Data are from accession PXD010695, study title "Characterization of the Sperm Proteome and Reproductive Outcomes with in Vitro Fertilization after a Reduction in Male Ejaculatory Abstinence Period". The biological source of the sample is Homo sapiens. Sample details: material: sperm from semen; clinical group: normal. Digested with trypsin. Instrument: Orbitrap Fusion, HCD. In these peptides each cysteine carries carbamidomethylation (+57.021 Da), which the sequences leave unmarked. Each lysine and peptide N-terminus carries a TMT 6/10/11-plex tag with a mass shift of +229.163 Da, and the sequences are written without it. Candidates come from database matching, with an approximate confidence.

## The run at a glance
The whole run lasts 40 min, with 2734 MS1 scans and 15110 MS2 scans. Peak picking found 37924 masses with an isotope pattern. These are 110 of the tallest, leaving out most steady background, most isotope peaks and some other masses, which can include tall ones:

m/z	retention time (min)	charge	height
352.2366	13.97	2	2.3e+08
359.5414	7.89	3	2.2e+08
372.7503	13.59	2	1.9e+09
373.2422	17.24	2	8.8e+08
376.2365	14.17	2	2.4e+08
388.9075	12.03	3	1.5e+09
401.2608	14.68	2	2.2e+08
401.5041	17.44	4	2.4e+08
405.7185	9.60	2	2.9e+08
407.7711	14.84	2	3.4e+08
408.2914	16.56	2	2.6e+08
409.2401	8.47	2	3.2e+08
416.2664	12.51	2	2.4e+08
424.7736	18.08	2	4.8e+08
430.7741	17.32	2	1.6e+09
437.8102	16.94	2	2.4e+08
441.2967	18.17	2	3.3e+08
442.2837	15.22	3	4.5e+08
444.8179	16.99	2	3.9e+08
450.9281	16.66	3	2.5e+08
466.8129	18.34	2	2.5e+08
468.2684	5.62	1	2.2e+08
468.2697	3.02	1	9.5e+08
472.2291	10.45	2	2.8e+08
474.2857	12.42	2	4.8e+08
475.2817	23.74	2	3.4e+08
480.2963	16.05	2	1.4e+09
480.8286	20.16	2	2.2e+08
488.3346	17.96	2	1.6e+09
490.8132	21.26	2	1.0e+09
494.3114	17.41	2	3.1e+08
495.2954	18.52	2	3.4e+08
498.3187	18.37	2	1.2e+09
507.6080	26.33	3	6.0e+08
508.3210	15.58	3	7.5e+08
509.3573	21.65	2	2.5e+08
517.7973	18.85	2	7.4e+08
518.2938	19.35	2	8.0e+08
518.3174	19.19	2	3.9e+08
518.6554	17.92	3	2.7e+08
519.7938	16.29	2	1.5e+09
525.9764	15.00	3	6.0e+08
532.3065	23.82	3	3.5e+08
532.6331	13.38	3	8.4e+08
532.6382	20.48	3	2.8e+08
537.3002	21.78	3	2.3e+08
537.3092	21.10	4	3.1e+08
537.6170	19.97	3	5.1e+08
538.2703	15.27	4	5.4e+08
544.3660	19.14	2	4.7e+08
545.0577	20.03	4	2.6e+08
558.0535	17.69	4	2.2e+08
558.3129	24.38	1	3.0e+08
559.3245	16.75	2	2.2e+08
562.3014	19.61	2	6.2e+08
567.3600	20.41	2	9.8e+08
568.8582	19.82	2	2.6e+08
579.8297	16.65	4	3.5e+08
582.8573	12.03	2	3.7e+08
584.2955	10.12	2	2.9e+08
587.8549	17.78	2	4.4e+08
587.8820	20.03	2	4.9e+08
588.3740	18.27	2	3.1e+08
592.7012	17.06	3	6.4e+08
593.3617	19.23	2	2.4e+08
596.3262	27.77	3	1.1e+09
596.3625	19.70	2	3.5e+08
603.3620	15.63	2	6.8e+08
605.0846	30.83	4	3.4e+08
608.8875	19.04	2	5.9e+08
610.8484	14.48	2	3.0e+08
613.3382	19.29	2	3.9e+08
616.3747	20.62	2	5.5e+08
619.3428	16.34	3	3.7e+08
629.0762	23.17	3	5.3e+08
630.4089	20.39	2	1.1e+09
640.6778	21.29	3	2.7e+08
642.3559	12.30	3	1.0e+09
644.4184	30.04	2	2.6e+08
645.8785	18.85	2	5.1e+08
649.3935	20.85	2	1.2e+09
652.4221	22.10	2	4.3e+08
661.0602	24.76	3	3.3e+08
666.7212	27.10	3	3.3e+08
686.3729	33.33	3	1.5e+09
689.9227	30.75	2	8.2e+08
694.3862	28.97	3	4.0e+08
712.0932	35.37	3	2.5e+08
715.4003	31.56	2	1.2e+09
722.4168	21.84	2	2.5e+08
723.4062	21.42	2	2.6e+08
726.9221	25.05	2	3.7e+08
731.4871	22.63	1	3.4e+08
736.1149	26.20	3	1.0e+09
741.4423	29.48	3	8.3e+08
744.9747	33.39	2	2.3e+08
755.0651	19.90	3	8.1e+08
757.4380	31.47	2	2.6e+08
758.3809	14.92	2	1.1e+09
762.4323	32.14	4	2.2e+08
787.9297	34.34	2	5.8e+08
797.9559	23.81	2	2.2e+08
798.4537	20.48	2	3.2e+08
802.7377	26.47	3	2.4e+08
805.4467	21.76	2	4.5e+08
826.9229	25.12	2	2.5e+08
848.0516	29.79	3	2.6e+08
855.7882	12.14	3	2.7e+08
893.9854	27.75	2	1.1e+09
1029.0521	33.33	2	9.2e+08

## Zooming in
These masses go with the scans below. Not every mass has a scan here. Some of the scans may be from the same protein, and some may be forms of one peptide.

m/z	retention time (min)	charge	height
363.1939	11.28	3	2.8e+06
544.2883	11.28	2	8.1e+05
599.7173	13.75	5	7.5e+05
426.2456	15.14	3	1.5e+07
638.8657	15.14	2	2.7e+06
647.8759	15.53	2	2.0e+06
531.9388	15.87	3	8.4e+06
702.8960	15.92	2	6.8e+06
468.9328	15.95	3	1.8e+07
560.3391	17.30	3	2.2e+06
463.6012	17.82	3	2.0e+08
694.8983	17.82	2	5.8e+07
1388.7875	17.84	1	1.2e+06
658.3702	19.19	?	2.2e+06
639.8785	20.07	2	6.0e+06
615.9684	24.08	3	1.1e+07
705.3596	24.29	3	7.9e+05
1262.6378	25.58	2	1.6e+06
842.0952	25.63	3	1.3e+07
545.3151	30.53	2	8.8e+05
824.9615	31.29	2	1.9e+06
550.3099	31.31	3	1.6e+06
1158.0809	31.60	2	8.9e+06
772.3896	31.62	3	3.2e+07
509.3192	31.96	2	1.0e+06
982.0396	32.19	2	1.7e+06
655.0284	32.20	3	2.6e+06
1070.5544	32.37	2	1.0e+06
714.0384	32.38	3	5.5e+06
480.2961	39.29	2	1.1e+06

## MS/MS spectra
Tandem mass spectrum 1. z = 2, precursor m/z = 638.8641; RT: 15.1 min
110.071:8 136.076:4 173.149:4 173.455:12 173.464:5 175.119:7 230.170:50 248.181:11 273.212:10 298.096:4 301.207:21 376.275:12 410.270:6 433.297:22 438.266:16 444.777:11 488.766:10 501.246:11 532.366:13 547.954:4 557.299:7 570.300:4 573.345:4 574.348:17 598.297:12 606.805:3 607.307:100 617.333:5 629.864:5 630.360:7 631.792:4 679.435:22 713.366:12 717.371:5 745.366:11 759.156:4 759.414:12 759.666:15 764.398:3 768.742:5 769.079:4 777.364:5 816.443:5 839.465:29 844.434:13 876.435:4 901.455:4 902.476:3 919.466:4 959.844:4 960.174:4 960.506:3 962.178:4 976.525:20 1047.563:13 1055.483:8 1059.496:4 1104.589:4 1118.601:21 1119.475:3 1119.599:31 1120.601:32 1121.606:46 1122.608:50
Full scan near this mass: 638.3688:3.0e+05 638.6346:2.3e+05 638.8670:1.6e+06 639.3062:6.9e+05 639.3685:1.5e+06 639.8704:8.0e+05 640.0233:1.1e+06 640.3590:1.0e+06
Peak annotations: y1+ 376.275, y2+ 433.297, y3+ 532.366, y4+ 679.435, y5+ 839.465, y6+ 976.525, y6++ 488.766, b1+ 301.207, b2+ 438.266, b3+ 598.297, b4+ 745.366, b5+ 844.434, b6+ 901.455, a1+ 273.212, a2+ 410.270, a3+ 570.300, a4+ 717.371, a5+ 816.443, p-H2O++ 629.864, H immonium 110.071, whole tag 230.170, p-H2O++ isotope 630.360
Peptide: AHCFVGK
Conf.: 0.99
Not ruled out: n/a
Protein: Acrosin (ACR, P10323)

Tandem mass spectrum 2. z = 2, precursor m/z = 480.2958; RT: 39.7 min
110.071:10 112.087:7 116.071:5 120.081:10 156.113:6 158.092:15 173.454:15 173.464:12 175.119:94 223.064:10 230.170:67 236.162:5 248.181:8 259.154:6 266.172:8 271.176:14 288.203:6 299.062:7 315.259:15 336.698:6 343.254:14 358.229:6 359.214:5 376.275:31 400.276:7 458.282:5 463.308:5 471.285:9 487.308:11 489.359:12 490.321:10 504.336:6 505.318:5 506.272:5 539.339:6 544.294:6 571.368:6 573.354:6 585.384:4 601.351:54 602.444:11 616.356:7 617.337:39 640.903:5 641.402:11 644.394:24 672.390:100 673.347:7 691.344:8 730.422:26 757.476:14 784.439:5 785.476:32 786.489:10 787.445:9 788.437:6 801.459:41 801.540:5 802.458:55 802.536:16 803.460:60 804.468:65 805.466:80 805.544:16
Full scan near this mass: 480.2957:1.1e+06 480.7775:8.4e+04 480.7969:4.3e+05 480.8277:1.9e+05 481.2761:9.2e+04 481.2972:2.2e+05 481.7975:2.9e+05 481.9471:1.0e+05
Peak annotations: y1+ 175.119, y2+ 288.203, y6+ 617.337, b1+ 343.254, b2+ 400.276, b3+ 487.308, b4+ 601.351, b5+ 672.390, b6+ 785.476, y1-NH3+ 158.092, y2-NH3+ 271.176, a1+ 315.259, a4+ 573.354, a5+ 644.394, a6+ 757.476, p-H2O++ 471.285, R-NH3 immonium 112.087, whole tag 230.170
Peptide: IGSNALR
Conf.: 0.99
Not ruled out: n/a
Protein: Acrosin (ACR, P10323)

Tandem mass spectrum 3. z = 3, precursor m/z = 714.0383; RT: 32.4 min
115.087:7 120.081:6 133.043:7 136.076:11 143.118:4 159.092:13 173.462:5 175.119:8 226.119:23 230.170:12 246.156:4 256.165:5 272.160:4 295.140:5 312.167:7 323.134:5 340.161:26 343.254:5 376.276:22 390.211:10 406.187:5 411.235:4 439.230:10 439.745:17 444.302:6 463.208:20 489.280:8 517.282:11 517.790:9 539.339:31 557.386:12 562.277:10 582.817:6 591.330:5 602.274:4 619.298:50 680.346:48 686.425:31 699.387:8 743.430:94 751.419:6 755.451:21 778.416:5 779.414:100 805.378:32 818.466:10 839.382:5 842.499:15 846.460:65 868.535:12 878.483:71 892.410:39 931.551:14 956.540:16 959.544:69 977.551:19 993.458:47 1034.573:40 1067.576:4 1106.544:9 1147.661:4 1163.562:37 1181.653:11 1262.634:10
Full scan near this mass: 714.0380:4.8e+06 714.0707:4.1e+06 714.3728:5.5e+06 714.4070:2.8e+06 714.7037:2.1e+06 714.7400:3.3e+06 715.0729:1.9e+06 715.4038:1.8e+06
Peak annotations: y1+ 175.119, y2+ 246.156, y3+ 406.187, y4+ 463.208, y5+ 562.277, y6+ 619.298, y7+ 805.378, y8+ 892.410, y9+ 993.458, y10+ 1106.544, y11+ 1163.562, y12+ 1262.634, b3+ 517.282, b4+ 680.346, b5+ 779.414, b6+ 878.483, b7+ 977.551, b8+ 1034.573, b9+ 1147.661, y6-NH3+ 602.274, b7-H2O+ 959.544, a5+ 751.419, int. VVG 256.165, int. GIT 272.160, C(cam) immonium 133.043, Y immonium 136.076, W immonium 159.092, whole tag 230.170
Peptide: ESAYVVVGITSWGVGCAR
Conf.: 0.99
Not ruled out: n/a
Protein: Acrosin (ACR, P10323)
Likely interfering peptide: ITLECLPQNVGFYK (3+, m/z 714.07): y1+ 376.276, b2+ 444.302, y2+ 539.339, b3+ 557.386, b4+ 686.425, y4+ 743.430, y5+ 842.499, b5+ 846.460, y6+ 956.540, y8+ 1181.653

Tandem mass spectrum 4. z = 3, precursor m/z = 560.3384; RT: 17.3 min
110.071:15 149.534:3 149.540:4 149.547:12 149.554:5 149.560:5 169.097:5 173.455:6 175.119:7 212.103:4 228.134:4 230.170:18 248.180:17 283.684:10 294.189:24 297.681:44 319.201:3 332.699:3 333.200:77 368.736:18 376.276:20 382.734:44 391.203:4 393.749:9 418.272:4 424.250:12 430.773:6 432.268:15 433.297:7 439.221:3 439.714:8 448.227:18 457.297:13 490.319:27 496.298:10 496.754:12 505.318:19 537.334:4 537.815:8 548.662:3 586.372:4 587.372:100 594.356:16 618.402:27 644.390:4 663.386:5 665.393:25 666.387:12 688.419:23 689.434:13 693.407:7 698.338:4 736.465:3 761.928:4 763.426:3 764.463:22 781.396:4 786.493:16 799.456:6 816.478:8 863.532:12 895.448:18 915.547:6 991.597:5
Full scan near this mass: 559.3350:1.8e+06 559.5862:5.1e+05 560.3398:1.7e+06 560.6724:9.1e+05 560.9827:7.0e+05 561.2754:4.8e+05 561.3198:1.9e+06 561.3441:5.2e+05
Peak annotations: y1+ 376.276, y2+ 433.297, y3+ 490.319, y4+ 587.372, y4++ 294.189, y5+ 688.419, y6+ 816.478, y7+ 915.547, b2+ 457.297, b3+ 594.356, b3++ 297.681, b4+ 665.393, b4++ 333.200, b5+ 764.463, b5++ 382.734, b6+ 863.532, b6++ 432.268, b7+ 991.597, b7++ 496.298, y6-NH3+ 799.456, b8-H2O++ 537.815, a5+ 736.465, int. PGG 212.103, int. VQ 228.134, H immonium 110.071, whole tag 230.170
Peptide: NLHAVVQTPGGK
Conf.: 0.99
Not ruled out: n/a
Protein: Centrosomal protein of 135 kDa (CEP135, Q66GS9)

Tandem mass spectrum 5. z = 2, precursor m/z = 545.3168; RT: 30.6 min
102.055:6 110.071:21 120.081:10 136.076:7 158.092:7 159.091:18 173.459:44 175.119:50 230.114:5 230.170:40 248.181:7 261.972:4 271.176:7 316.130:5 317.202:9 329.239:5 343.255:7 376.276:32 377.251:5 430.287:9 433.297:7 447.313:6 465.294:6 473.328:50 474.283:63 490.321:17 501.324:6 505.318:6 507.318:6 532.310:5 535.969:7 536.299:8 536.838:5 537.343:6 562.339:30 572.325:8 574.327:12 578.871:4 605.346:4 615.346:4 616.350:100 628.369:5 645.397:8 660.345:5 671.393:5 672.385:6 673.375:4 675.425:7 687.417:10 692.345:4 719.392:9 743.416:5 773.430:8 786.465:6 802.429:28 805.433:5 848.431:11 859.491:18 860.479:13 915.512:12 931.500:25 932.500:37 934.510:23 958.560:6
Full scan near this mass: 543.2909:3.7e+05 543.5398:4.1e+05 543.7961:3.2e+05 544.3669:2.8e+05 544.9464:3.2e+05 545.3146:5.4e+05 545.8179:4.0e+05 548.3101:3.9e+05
Peak annotations: y1+ 175.119, y3+ 474.283, y5+ 660.345, y6+ 773.430, b1+ 317.202, b2+ 430.287, b3+ 501.324, b4+ 616.350, b5+ 802.429, b6+ 915.512, y1-NH3+ 158.092, y2-NH3+ 271.176, a3+ 473.328, W immonium 159.091, whole tag 230.170
Peptide: SIADWLR
Conf.: 0.99
Not ruled out: n/a
Protein: Anaphase-promoting complex subunit 1 (ANAPC1, Q9H1A4)

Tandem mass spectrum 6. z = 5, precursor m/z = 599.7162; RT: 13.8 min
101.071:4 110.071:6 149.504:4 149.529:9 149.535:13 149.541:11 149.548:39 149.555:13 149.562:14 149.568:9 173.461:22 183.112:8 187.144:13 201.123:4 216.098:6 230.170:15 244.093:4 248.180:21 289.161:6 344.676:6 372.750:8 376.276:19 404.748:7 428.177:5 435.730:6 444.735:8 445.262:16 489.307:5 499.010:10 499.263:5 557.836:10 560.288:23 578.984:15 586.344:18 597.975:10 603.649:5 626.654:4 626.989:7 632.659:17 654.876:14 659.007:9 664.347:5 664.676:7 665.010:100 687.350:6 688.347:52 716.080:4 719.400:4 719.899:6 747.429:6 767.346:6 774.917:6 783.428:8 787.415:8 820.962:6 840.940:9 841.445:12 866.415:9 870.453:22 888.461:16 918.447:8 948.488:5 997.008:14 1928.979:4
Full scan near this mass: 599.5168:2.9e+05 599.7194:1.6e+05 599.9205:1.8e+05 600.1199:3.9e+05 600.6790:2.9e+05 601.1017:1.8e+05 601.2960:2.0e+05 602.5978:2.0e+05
Peak annotations: -
Peptide: no confident match

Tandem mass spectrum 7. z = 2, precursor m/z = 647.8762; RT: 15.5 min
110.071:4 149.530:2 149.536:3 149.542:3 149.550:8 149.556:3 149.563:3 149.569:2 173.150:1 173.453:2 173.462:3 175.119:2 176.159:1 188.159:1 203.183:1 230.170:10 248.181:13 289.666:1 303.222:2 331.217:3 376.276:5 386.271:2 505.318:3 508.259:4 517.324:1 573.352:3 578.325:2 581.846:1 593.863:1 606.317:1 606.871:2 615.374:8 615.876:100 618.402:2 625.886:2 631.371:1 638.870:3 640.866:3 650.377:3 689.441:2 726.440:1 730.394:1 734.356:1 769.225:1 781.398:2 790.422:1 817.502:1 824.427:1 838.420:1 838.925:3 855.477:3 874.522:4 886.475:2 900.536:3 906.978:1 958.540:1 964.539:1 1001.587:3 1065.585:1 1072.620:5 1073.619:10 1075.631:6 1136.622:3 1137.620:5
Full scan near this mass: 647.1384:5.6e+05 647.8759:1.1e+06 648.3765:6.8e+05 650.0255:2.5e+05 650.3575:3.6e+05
Peak annotations: y1+ 376.276, y2+ 505.318, y3+ 618.402, y4+ 689.441, y5+ 817.502, y6+ 964.539, b1+ 331.217, b3+ 606.317, b5+ 790.422, y6-CH4SO+ 900.536, b5-CH4SO+ 726.440, b6-CH4SO+ 855.477, a1+ 303.222, a3+ 578.325, p-CH4SO++ 615.876, p-H2O++ 638.870, whole tag 230.170
Peptide: TM(ox)QALEK
Conf.: 0.90
Not ruled out: n/a
Protein: Vacuolar protein sorting-associated protein 28 homolog (VPS28, Q9UK41) (or a close relative)

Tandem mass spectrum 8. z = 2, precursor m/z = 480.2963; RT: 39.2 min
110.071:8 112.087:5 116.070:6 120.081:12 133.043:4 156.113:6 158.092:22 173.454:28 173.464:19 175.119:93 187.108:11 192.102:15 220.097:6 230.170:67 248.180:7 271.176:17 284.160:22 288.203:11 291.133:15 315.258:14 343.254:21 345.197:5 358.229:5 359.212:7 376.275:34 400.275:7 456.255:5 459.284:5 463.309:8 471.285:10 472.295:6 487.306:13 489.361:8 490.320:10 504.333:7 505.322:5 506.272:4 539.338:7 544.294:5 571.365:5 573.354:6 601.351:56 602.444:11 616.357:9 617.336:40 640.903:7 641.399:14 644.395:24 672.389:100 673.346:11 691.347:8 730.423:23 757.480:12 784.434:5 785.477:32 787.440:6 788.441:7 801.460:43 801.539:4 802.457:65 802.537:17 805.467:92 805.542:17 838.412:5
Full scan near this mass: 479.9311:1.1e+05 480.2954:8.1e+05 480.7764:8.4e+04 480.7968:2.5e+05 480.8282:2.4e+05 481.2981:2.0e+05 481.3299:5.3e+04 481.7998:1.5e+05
Same precursor as scan 2. Shared peaks include that scan's b2+, b3+, b4+, b5+, b6+, y1+, y2+ and y6+.
Peak annotations: y1+ 175.119, y2+ 288.203, y6+ 617.336, b1+ 343.254, b2+ 400.275, b3+ 487.306, b4+ 601.351, b5+ 672.389, b6+ 785.477, y1-NH3+ 158.092, y2-NH3+ 271.176, y4-NH3+ 456.255, a1+ 315.258, a4+ 573.354, a5+ 644.395, a6+ 757.480, p-H2O++ 471.285, R-NH3 immonium 112.087, whole tag 230.170
Peptide: IGSNALR
Conf.: 0.99
Not ruled out: n/a
Protein: Acrosin (ACR, P10323)

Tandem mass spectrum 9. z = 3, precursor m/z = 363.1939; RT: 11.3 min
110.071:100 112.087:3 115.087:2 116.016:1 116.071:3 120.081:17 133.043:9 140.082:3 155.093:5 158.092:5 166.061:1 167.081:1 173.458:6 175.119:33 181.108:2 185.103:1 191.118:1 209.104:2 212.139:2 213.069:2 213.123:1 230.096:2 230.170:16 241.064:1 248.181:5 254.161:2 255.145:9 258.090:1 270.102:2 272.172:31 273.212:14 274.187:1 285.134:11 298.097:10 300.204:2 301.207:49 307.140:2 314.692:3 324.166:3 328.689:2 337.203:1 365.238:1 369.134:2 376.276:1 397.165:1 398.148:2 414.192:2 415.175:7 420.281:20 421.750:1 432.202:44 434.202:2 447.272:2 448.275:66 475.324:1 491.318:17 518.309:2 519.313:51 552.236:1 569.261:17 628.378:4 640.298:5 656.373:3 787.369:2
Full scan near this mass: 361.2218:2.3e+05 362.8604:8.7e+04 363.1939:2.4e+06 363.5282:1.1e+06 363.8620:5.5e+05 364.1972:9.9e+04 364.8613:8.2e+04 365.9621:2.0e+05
Peak annotations: y1+ 175.119, y2+ 272.172, y3+ 432.202, y4+ 569.261, y4++ 285.134, y5+ 640.298, y6+ 787.369, b1+ 301.207, b2+ 448.275, b3+ 519.313, b4+ 656.373, b4++ 328.689, y1-NH3+ 158.092, y2-H2O+ 254.161, y2-NH3+ 255.145, y3-H2O+ 414.192, y3-NH3+ 415.175, y4-NH3+ 552.236, a1+ 273.212, a2+ 420.281, a3+ 491.318, a4+ 628.378, int. AH-CO 181.108, int. AH 209.104, int. CP-CO 230.096, int. CP 258.090, int. HC-CO 270.102, int. HC 298.097, int. AHC 369.134, H immonium 110.071, R-NH3 immonium 112.087, F immonium 120.081, C(cam) immonium 133.043, whole tag 230.170
Peptide: AFAHCPR
Conf.: 0.99
Not ruled out: n/a
Protein: Chondroadherin-like protein (CHADL, Q6NUI6)

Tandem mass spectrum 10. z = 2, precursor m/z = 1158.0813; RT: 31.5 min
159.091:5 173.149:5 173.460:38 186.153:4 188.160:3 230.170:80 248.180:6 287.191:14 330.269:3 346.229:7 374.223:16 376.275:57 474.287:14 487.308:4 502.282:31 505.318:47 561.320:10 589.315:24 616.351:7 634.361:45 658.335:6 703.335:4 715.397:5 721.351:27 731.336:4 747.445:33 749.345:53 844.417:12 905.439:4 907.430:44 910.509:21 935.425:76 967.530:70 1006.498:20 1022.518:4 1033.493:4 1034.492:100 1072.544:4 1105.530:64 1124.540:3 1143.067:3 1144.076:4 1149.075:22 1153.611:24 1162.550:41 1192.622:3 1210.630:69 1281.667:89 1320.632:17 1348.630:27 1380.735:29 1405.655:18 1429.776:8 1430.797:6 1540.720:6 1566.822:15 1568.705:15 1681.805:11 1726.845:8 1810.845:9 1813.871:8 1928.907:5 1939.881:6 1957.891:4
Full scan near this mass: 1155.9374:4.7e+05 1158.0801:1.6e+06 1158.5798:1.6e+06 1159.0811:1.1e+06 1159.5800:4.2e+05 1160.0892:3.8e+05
Peak annotations: y1+ 376.275, y2+ 505.318, y3+ 634.361, y4+ 747.445, y5+ 910.509, y6+ 967.530, y7+ 1153.611, y8+ 1210.630, y9+ 1281.667, y10+ 1380.735, y11+ 1566.822, y12+ 1726.845, y13+ 1813.871, b1+ 287.191, b2+ 374.223, b3+ 502.282, b4+ 589.315, b5+ 749.345, b6+ 935.425, b7+ 1034.492, b8+ 1105.530, b9+ 1162.550, b10+ 1348.630, b11+ 1405.655, b12+ 1568.705, b13+ 1681.805, b14+ 1810.845, b15+ 1939.881, y2-H2O+ 487.308, y3-H2O+ 616.351, y8-H2O+ 1192.622, b5-H2O+ 731.336, a2+ 346.229, a3+ 474.287, a4+ 561.320, a5+ 721.351, a6+ 907.430, a7+ 1006.498, a10+ 1320.632, a12+ 1540.720, p-H2O++ 1149.075, W immonium 159.091, whole tag 230.170
Peptide: GSQSCWVAGWGYIEEK
Conf.: 0.99
Not ruled out: n/a
Protein: Acrosin (ACR, P10323)

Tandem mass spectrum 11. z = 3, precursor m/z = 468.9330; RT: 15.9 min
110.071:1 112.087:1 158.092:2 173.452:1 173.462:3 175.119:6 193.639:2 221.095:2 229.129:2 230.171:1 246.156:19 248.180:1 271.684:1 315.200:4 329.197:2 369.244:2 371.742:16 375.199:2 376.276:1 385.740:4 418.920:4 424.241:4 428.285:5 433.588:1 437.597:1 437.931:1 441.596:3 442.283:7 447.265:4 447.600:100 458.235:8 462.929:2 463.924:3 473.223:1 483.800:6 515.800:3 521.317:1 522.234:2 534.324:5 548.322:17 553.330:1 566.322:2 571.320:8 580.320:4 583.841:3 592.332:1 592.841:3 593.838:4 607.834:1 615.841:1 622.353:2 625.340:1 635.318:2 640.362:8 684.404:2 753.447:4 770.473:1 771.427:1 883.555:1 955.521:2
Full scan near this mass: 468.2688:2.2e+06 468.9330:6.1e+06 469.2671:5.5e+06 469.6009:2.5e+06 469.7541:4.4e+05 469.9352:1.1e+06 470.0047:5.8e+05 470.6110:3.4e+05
Peak annotations: y1+ 175.119, y2+ 246.156, y3+ 375.199, y4+ 522.234, y5+ 635.318, b1++ 193.639, b4++ 329.197, b5+ 770.473, b5++ 385.740, b6+ 883.555, b6++ 442.283, b7++ 515.800, b8++ 580.320, b9++ 615.841, y1-NH3+ 158.092, y2-NH3+ 229.129, y4-CH4SO+ 458.235, y6-CH4SO+ 684.404, y9-CH4SO+ 955.521, b3-NH3+ 553.330, b4-NH3+ 640.362, b5-NH3+ 753.447, b8-H2O++ 571.320, p-CH4SO+++ 447.600, p-H2O+++ 462.929, R-NH3 immonium 112.087, whole tag 230.171
Peptide: RPSSILM(ox)EAR
Conf.: 0.99
Not ruled out: n/a
Protein: Acrosin (ACR, P10323)

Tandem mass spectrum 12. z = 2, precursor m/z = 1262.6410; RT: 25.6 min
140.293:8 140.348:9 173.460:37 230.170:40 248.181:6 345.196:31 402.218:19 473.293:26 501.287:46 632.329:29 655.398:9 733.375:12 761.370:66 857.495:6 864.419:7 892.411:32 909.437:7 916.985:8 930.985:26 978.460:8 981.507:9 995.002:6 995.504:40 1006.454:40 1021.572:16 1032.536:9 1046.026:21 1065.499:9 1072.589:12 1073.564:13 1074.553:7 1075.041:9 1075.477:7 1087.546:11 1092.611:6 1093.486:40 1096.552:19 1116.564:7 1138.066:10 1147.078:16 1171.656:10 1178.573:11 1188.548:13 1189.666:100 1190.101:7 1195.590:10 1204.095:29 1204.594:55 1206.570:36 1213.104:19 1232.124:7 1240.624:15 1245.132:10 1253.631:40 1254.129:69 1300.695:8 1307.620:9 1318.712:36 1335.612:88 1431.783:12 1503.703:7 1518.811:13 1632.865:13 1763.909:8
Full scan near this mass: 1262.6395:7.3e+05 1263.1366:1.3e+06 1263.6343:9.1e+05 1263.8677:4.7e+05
Peak annotations: y7+ 1021.572, y8+ 1092.611, y9+ 1189.666, y10+ 1318.712, y11+ 1431.783, y12+ 1518.811, y13+ 1632.865, y14+ 1763.909, b1+ 345.196, b2+ 402.218, b3+ 501.287, b4+ 632.329, b5+ 761.370, b6+ 892.411, b7+ 1006.454, b8+ 1093.486, b9+ 1206.570, b10+ 1335.612, b12+ 1503.703, b13++ 930.985, b14++ 995.504, b15++ 1046.026, b16++ 1096.552, b17++ 1147.078, b18++ 1204.095, y9-H2O+ 1171.656, y10-H2O+ 1300.695, b8-H2O+ 1075.477, b16-H2O++ 1087.546, b17-H2O++ 1138.066, b18-NH3++ 1195.590, a3+ 473.293, a5+ 733.375, a6+ 864.419, a7+ 978.460, a9+ 1178.573, a10+ 1307.620, p-H2O++ 1253.631, p-NH3++ 1254.129, int. EPAK 655.398, int. PAKETT 857.495, whole tag 230.170, b18++ isotope 1204.594
Peptide: DGVMEMNSIEPAKETTTNV
Conf.: 0.99
Not ruled out: n/a
Protein: Solute carrier family 2, facilitated glucose transporter member 3 (SLC2A3, P11169)

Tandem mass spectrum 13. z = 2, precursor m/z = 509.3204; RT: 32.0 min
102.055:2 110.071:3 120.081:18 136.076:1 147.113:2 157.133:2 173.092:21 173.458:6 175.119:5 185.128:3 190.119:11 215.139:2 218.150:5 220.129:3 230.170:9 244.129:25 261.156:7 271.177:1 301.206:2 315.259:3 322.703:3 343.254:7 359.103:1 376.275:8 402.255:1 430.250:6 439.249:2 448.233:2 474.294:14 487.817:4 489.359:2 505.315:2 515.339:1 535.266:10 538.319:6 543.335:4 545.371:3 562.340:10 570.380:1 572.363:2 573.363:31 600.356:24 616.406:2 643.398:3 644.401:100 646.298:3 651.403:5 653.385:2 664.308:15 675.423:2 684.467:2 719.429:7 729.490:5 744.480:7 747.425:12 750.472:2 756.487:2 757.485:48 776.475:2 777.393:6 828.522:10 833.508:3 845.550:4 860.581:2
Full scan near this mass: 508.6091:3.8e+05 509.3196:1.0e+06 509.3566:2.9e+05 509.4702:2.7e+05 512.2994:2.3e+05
Peak annotations: -
Peptide: not identified
Seems to contain ions of: AELGFLESCLR (3+, m/z 508.61): y1+ 175.119, b2+ 430.250, y3+ 448.233, y4+ 535.266, b3+ 543.335, b4+ 600.356, y5+ 664.308, b5+ 747.425, y6+ 777.393

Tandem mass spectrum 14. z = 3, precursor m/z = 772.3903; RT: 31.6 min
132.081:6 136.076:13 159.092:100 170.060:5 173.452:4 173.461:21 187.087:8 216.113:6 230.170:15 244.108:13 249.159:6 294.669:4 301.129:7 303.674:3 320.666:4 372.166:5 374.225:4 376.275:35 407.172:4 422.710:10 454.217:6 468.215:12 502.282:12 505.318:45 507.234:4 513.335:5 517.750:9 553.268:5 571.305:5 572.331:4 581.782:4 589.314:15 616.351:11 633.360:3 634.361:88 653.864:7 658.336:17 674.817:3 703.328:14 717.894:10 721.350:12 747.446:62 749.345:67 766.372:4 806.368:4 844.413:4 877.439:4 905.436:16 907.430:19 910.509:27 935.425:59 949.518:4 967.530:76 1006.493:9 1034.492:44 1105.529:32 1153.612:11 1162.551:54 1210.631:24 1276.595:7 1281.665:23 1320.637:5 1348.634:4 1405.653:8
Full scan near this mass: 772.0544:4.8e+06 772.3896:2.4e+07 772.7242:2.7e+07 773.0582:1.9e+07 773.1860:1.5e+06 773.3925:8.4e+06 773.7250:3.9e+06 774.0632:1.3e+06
The same neutral mass as scan 10, at another charge and at about the same time. Shared peaks include scan 10's y2+, y3+, y4+, y5+, y6+, y7+, y8+ and y9+.
Peak annotations: y1+ 376.275, y2+ 505.318, y3+ 634.361, y4+ 747.446, y5+ 910.509, y6+ 967.530, y7+ 1153.612, y8+ 1210.631, y9+ 1281.665, b2+ 374.225, b3+ 502.282, b4+ 589.314, b5+ 749.345, b6+ 935.425, b7+ 1034.492, b8+ 1105.529, b9+ 1162.551, b10+ 1348.634, b11+ 1405.653, y3-H2O+ 616.351, y6-H2O+ 949.518, b4-H2O+ 571.305, a5+ 721.350, a6+ 907.430, a7+ 1006.493, a10+ 1320.637, int. GW-CO 216.113, int. GW 244.108, int. GWG 301.129, int. AGWG 372.166, int. WGY 407.172, Y immonium 136.076, W immonium 159.092, whole tag 230.170
Peptide: GSQSCWVAGWGYIEEK
Conf.: 0.99
Not ruled out: n/a
Protein: Acrosin (ACR, P10323)

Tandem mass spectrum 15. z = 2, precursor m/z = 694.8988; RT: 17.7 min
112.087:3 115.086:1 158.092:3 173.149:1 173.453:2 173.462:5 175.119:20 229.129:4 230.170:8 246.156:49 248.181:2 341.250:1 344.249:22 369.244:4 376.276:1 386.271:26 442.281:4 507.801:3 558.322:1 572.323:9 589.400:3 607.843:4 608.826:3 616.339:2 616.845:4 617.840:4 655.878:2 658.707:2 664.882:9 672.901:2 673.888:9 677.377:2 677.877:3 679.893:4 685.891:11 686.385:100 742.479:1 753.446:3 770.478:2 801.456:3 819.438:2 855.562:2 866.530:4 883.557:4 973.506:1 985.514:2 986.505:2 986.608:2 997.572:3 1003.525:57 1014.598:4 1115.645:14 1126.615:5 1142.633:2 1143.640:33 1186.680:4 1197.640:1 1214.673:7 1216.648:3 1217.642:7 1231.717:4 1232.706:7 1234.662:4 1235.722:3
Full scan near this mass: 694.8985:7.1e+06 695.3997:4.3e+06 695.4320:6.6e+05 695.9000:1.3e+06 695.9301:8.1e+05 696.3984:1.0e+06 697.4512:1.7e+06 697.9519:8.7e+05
Relative to scan 11, this peptide measures about 15.99 Da lighter. Shared peaks include that scan's b5+, b6+, b6++, y1+ and y2+. Moved by the same mass, divided by the ion's charge: scan 11's b7++ to 507.801, b8++ to 572.323, b9++ to 607.843.
Peak annotations: y1+ 175.119, y2+ 246.156, y7+ 819.438, y9+ 1003.525, b1+ 386.271, b5+ 770.478, b6+ 883.557, b6++ 442.281, b7+ 1014.598, b7++ 507.801, b8+ 1143.640, b8++ 572.323, b9+ 1214.673, b9++ 607.843, y1-NH3+ 158.092, y2-NH3+ 229.129, y9-H2O+ 985.514, y9-NH3+ 986.505, b5-NH3+ 753.446, b6-NH3+ 866.530, b7-NH3+ 997.572, b8-NH3+ 1126.615, b9-NH3+ 1197.640, a5+ 742.479, a6+ 855.562, a7+ 986.608, a8+ 1115.645, a9+ 1186.680, p-H2O++ 685.891, p-NH3++ 686.385, R-NH3 immonium 112.087, whole tag 230.170
Peptide: RPSSILMEAR
Conf.: 0.99
Not ruled out: n/a
Protein: Acrosin (ACR, P10323)

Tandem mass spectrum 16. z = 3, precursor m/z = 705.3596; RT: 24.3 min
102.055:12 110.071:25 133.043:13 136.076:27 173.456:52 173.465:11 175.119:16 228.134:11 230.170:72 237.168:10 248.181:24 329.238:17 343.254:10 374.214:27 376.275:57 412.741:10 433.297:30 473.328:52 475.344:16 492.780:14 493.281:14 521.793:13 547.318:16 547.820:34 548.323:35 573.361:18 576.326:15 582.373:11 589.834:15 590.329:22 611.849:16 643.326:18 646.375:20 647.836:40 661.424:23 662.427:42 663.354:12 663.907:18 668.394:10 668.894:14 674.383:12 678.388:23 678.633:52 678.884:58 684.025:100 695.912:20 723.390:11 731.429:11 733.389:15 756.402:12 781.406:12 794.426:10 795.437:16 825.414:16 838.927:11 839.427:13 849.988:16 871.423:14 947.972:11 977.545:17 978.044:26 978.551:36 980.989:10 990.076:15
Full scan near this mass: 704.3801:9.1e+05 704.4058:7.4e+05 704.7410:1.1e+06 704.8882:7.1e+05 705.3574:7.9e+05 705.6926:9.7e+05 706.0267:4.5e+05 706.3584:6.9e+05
Peak annotations: -
Peptide: unidentified

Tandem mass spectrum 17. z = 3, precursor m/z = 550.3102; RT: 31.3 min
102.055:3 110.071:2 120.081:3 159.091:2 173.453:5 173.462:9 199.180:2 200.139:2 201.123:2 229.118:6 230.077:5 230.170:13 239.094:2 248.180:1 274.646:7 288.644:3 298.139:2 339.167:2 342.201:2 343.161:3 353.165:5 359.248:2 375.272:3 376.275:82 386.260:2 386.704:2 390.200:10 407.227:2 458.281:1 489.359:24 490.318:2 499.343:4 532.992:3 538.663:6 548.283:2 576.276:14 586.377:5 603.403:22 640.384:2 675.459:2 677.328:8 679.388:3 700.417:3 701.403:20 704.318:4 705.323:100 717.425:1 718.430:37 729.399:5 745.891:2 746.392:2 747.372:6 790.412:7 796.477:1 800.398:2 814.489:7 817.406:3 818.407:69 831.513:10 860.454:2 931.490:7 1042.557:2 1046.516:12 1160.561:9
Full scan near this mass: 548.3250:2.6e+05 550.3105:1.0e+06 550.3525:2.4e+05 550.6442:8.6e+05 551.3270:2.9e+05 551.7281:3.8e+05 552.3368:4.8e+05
Peak annotations: y1+ 376.275, y2+ 489.359, y3+ 603.403, y4+ 718.430, y5+ 831.513, b1+ 390.200, b2+ 576.276, b3+ 705.323, b4+ 818.407, b5+ 931.490, b6+ 1046.516, b7+ 1160.561, y1-NH3+ 359.248, y3-NH3+ 586.377, y4-H2O+ 700.417, y4-NH3+ 701.403, y5-NH3+ 814.489, b4-H2O+ 800.398, a2+ 548.283, a3+ 677.328, a4+ 790.412, int. ID-CO 201.123, int. ID 229.118, int. DN 230.077, int. IID 342.201, int. IDN 343.161, E immonium 102.055, W immonium 159.091, whole tag 230.170
Peptide: CWEIIDNIK
Conf.: 0.99
Not ruled out: n/a
Protein: FSD1-like protein (FSD1L, Q9BXM9)

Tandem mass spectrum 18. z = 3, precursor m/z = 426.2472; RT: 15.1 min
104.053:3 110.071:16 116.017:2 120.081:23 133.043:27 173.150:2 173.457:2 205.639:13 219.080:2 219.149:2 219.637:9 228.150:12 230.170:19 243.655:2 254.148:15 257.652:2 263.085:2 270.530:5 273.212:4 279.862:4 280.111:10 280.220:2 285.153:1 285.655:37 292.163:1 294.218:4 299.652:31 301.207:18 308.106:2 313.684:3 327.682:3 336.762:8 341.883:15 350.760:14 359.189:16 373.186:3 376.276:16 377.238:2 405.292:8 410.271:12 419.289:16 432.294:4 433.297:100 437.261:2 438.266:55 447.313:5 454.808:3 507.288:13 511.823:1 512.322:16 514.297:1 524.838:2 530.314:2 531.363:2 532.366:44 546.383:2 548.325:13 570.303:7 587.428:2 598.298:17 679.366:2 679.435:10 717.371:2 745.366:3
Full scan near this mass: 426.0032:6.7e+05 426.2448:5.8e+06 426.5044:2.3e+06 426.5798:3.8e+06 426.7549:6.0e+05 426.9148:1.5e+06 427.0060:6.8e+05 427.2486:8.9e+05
The same neutral mass as scan 1, in a different charge state and at about the same time. Recurring here: that scan's b1+, b2+, b3+, b4+, y1+, y2+, y3+ and y4+.
Peak annotations: y1+ 376.276, y2+ 433.297, y3+ 532.366, y4+ 679.435, b1+ 301.207, b2+ 438.266, b2++ 219.637, b3+ 598.298, b3++ 299.652, b4+ 745.366, b4++ 373.186, a1+ 273.212, a2+ 410.271, a3+ 570.303, a4+ 717.371, int. CF-CO 280.111, int. CF 308.106, H immonium 110.071, F immonium 120.081, C(cam) immonium 133.043, whole tag 230.170
Peptide: AHCFVGK
Conf.: 0.99
Not ruled out: n/a
Protein: Acrosin (ACR, P10323)

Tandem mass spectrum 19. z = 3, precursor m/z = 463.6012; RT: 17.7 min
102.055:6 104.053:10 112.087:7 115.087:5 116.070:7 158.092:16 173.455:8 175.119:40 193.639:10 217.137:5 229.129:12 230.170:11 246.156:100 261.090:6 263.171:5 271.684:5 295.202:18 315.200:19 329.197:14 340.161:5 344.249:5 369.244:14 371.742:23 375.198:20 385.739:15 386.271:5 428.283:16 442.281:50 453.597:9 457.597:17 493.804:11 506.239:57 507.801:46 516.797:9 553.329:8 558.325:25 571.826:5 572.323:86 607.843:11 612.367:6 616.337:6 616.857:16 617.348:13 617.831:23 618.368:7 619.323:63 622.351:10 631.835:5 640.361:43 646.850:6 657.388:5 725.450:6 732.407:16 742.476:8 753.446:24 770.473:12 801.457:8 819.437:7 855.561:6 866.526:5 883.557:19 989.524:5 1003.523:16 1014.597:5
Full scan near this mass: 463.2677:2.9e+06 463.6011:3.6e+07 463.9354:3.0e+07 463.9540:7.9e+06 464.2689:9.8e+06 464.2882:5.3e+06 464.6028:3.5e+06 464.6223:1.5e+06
Same neutral mass as scan 15, in a different charge state and at about the same time. The peaks in common include scan 15's b7+, b7++, b8++, b9++, y1+, y2+, y7+ and y9+.
Peak annotations: y1+ 175.119, y2+ 246.156, y3+ 375.198, y4+ 506.239, y5+ 619.323, y6+ 732.407, y7+ 819.437, y9+ 1003.523, b1+ 386.271, b1++ 193.639, b4+ 657.388, b4++ 329.197, b5+ 770.473, b5++ 385.739, b6+ 883.557, b6++ 442.281, b7+ 1014.597, b7++ 507.801, b8++ 572.323, b9++ 607.843, y1-NH3+ 158.092, y2-NH3+ 229.129, b3-NH3+ 553.329, b4-NH3+ 640.361, b5-NH3+ 753.446, b6-NH3+ 866.526, a5+ 742.476, a6+ 855.561, p-H2O+++ 457.597, int. ME 261.090, E immonium 102.055, M immonium 104.053, R-NH3 immonium 112.087, whole tag 230.170
Peptide: RPSSILMEAR
Conf.: 0.99
Not ruled out: n/a
Protein: Acrosin (ACR, P10323)

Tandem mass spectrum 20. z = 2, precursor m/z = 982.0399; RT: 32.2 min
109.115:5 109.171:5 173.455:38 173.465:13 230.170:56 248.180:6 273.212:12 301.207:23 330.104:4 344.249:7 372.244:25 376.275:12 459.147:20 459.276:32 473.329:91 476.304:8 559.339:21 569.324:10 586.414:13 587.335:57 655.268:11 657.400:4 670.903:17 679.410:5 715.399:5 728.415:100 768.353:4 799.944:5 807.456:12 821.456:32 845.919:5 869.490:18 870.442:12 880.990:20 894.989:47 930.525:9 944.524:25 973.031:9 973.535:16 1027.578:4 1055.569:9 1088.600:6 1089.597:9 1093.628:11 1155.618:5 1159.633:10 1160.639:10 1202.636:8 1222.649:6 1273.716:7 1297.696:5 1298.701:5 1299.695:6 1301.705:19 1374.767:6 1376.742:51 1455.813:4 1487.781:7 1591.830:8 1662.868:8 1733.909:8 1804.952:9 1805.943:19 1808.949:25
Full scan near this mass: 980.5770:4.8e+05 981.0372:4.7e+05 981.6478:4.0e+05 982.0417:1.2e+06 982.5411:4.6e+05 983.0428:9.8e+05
Peak annotations: y7+ 1093.628, y10+ 1376.742, y12+ 1591.830, y13+ 1662.868, b1+ 301.207, b2+ 372.244, b3+ 459.276, b4+ 587.335, b9++ 670.903, b10+ 1455.813, b10++ 728.415, b11++ 821.456, b12++ 894.989, b13++ 944.524, y11-NH3+ 1487.781, b4-H2O+ 569.324, a1+ 273.212, a2+ 344.249, a4+ 559.339, p-H2O++ 973.031, int. PGELKD 869.490, whole tag 230.170, p-H2O++ isotope 973.535
Peptide: AASQPGELKDWFVG
Conf.: 0.99
Not ruled out: n/a
Protein: Carboxypeptidase E (CPE, P16870)

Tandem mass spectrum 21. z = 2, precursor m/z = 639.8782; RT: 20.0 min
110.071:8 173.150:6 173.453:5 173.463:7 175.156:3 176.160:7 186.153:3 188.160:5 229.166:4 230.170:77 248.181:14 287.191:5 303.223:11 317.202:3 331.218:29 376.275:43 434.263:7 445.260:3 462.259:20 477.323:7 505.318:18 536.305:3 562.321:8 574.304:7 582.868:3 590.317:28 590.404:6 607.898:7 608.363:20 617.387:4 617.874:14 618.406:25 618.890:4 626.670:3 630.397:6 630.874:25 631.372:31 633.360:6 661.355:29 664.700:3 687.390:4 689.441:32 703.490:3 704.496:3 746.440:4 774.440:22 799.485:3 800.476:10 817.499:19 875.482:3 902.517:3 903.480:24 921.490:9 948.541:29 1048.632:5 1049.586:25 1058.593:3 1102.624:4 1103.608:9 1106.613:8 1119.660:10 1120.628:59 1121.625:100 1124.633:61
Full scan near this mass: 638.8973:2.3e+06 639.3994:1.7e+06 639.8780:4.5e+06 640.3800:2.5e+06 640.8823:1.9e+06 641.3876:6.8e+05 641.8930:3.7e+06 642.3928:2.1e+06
Against scan 7, the neutral mass is about 16.00 Da lighter. Shared peaks include scan 7's b1+, y1+, y2+, y3+, y4+ and y5+. Shifted by that mass: scan 7's b3+ to 590.317, b5+ to 774.440, y6+ to 948.541.
Peak annotations: y1+ 376.275, y2+ 505.318, y3+ 618.406, y4+ 689.441, y5+ 817.499, y6+ 948.541, b1+ 331.218, b2+ 462.259, b3+ 590.317, b4+ 661.355, b5+ 774.440, b6+ 903.480, y5-H2O+ 799.485, y5-NH3+ 800.476, a1+ 303.223, a2+ 434.263, a3+ 562.321, a4+ 633.360, a5+ 746.440, a6+ 875.482, p-H2O++ 630.874, p-NH3++ 631.372, whole tag 230.170
Peptide: TMQALEK
Conf.: 0.99
Not ruled out: n/a
Protein: Vacuolar protein sorting-associated protein 28 homolog (VPS28, Q9UK41) (or a close relative)
Likely interfering peptide: SQELLTK (2+, m/z 638.90): b2+ 445.260, y2+ 477.323, b3+ 574.304, y3+ 590.404, b4+ 687.390, y4+ 703.490

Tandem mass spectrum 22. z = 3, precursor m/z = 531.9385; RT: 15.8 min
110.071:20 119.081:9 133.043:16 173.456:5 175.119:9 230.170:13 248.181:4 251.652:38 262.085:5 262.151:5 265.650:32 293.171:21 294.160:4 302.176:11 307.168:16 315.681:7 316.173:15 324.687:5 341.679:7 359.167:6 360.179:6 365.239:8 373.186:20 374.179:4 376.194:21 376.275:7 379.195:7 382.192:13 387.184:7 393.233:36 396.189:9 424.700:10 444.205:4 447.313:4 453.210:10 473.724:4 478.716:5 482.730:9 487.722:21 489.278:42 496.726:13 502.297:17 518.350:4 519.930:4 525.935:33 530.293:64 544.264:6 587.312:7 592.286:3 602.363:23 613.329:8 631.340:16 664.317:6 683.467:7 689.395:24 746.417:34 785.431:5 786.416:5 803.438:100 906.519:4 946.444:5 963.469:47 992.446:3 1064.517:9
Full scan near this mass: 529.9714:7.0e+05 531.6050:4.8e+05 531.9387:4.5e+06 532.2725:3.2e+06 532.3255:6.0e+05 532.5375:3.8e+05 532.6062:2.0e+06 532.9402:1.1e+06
Peak annotations: y1+ 175.119, y2+ 262.151, y3+ 376.194, y4+ 489.278, y5+ 602.363, y6+ 689.395, y7+ 746.417, y8+ 803.438, y9+ 963.469, y10+ 1064.517, b1+ 393.233, b2+ 530.293, b2++ 265.650, b3+ 631.340, b3++ 316.173, b4++ 396.189, b5++ 424.700, b6++ 453.210, b7+ 992.446, b7++ 496.726, y3-NH3+ 359.167, y5-NH3++ 293.171, y8-H2O+ 785.431, y8-NH3+ 786.416, y9-NH3+ 946.444, y9-NH3++ 473.724, y11-H2O++ 592.286, b3-H2O+ 613.329, b3-H2O++ 307.168, b4-H2O++ 387.184, b6-H2O++ 444.205, b7-H2O++ 487.722, b8-H2O++ 544.264, a1+ 365.239, a2+ 502.297, p-H2O+++ 525.935, int. TC 262.085, H immonium 110.071, C(cam) immonium 133.043, whole tag 230.170
Peptide: YHTCGGSLLNSR
Conf.: 0.99
Not ruled out: n/a
Protein: Acrosin (ACR, P10323)

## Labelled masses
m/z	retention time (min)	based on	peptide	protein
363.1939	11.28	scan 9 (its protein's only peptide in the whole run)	AFAHCPR	CHADL (rests on one peptide)
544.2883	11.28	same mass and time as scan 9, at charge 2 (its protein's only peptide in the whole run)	AFAHCPR	CHADL (rests on one peptide)
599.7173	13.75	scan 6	unknown	-
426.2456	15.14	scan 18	AHCFVGK	ACR
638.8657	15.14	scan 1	AHCFVGK	ACR
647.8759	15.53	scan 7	TM(ox)QALEK	VPS28 (or a close relative)
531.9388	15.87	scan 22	YHTCGGSLLNSR	ACR
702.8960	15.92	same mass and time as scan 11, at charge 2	RPSSILM(ox)EAR	ACR
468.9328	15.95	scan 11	RPSSILM(ox)EAR	ACR
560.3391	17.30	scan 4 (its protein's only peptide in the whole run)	NLHAVVQTPGGK	CEP135 (rests on one peptide)
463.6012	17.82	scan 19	RPSSILMEAR	ACR
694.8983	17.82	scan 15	RPSSILMEAR	ACR
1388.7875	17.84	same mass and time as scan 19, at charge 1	RPSSILMEAR	ACR
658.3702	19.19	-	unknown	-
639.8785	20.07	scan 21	TMQALEK	VPS28 (or a close relative)
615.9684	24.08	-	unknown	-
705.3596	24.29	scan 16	unknown	-
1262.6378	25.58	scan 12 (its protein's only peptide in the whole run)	DGVMEMNSIEPAKETTTNV	SLC2A3 (rests on one peptide)
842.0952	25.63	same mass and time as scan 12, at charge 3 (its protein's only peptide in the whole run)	DGVMEMNSIEPAKETTTNV	SLC2A3 (rests on one peptide)
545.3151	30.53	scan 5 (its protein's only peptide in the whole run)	SIADWLR	ANAPC1 (rests on one peptide)
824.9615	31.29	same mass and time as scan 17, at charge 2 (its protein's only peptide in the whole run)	CWEIIDNIK	FSD1L (rests on one peptide)
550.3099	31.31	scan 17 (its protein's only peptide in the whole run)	CWEIIDNIK	FSD1L (rests on one peptide)
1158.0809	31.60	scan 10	GSQSCWVAGWGYIEEK	ACR
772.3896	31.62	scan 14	GSQSCWVAGWGYIEEK	ACR
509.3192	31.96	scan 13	unknown	-
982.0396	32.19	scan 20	AASQPGELKDWFVG	CPE
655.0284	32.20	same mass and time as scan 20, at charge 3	AASQPGELKDWFVG	CPE
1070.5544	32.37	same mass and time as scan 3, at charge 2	ESAYVVVGITSWGVGCAR	ACR
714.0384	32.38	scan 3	ESAYVVVGITSWGVGCAR	ACR
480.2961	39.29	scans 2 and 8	IGSNALR	ACR

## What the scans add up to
- Scans 1, 2, 3, 8, 10, 11, 14, 15, 18, 19 and 22: 6 peptides of Acrosin (ACR, P10323). These scans cover residues 70-81, 87-93, 173-188, 191-200, 251-268 and 289-295 of its 421 residues.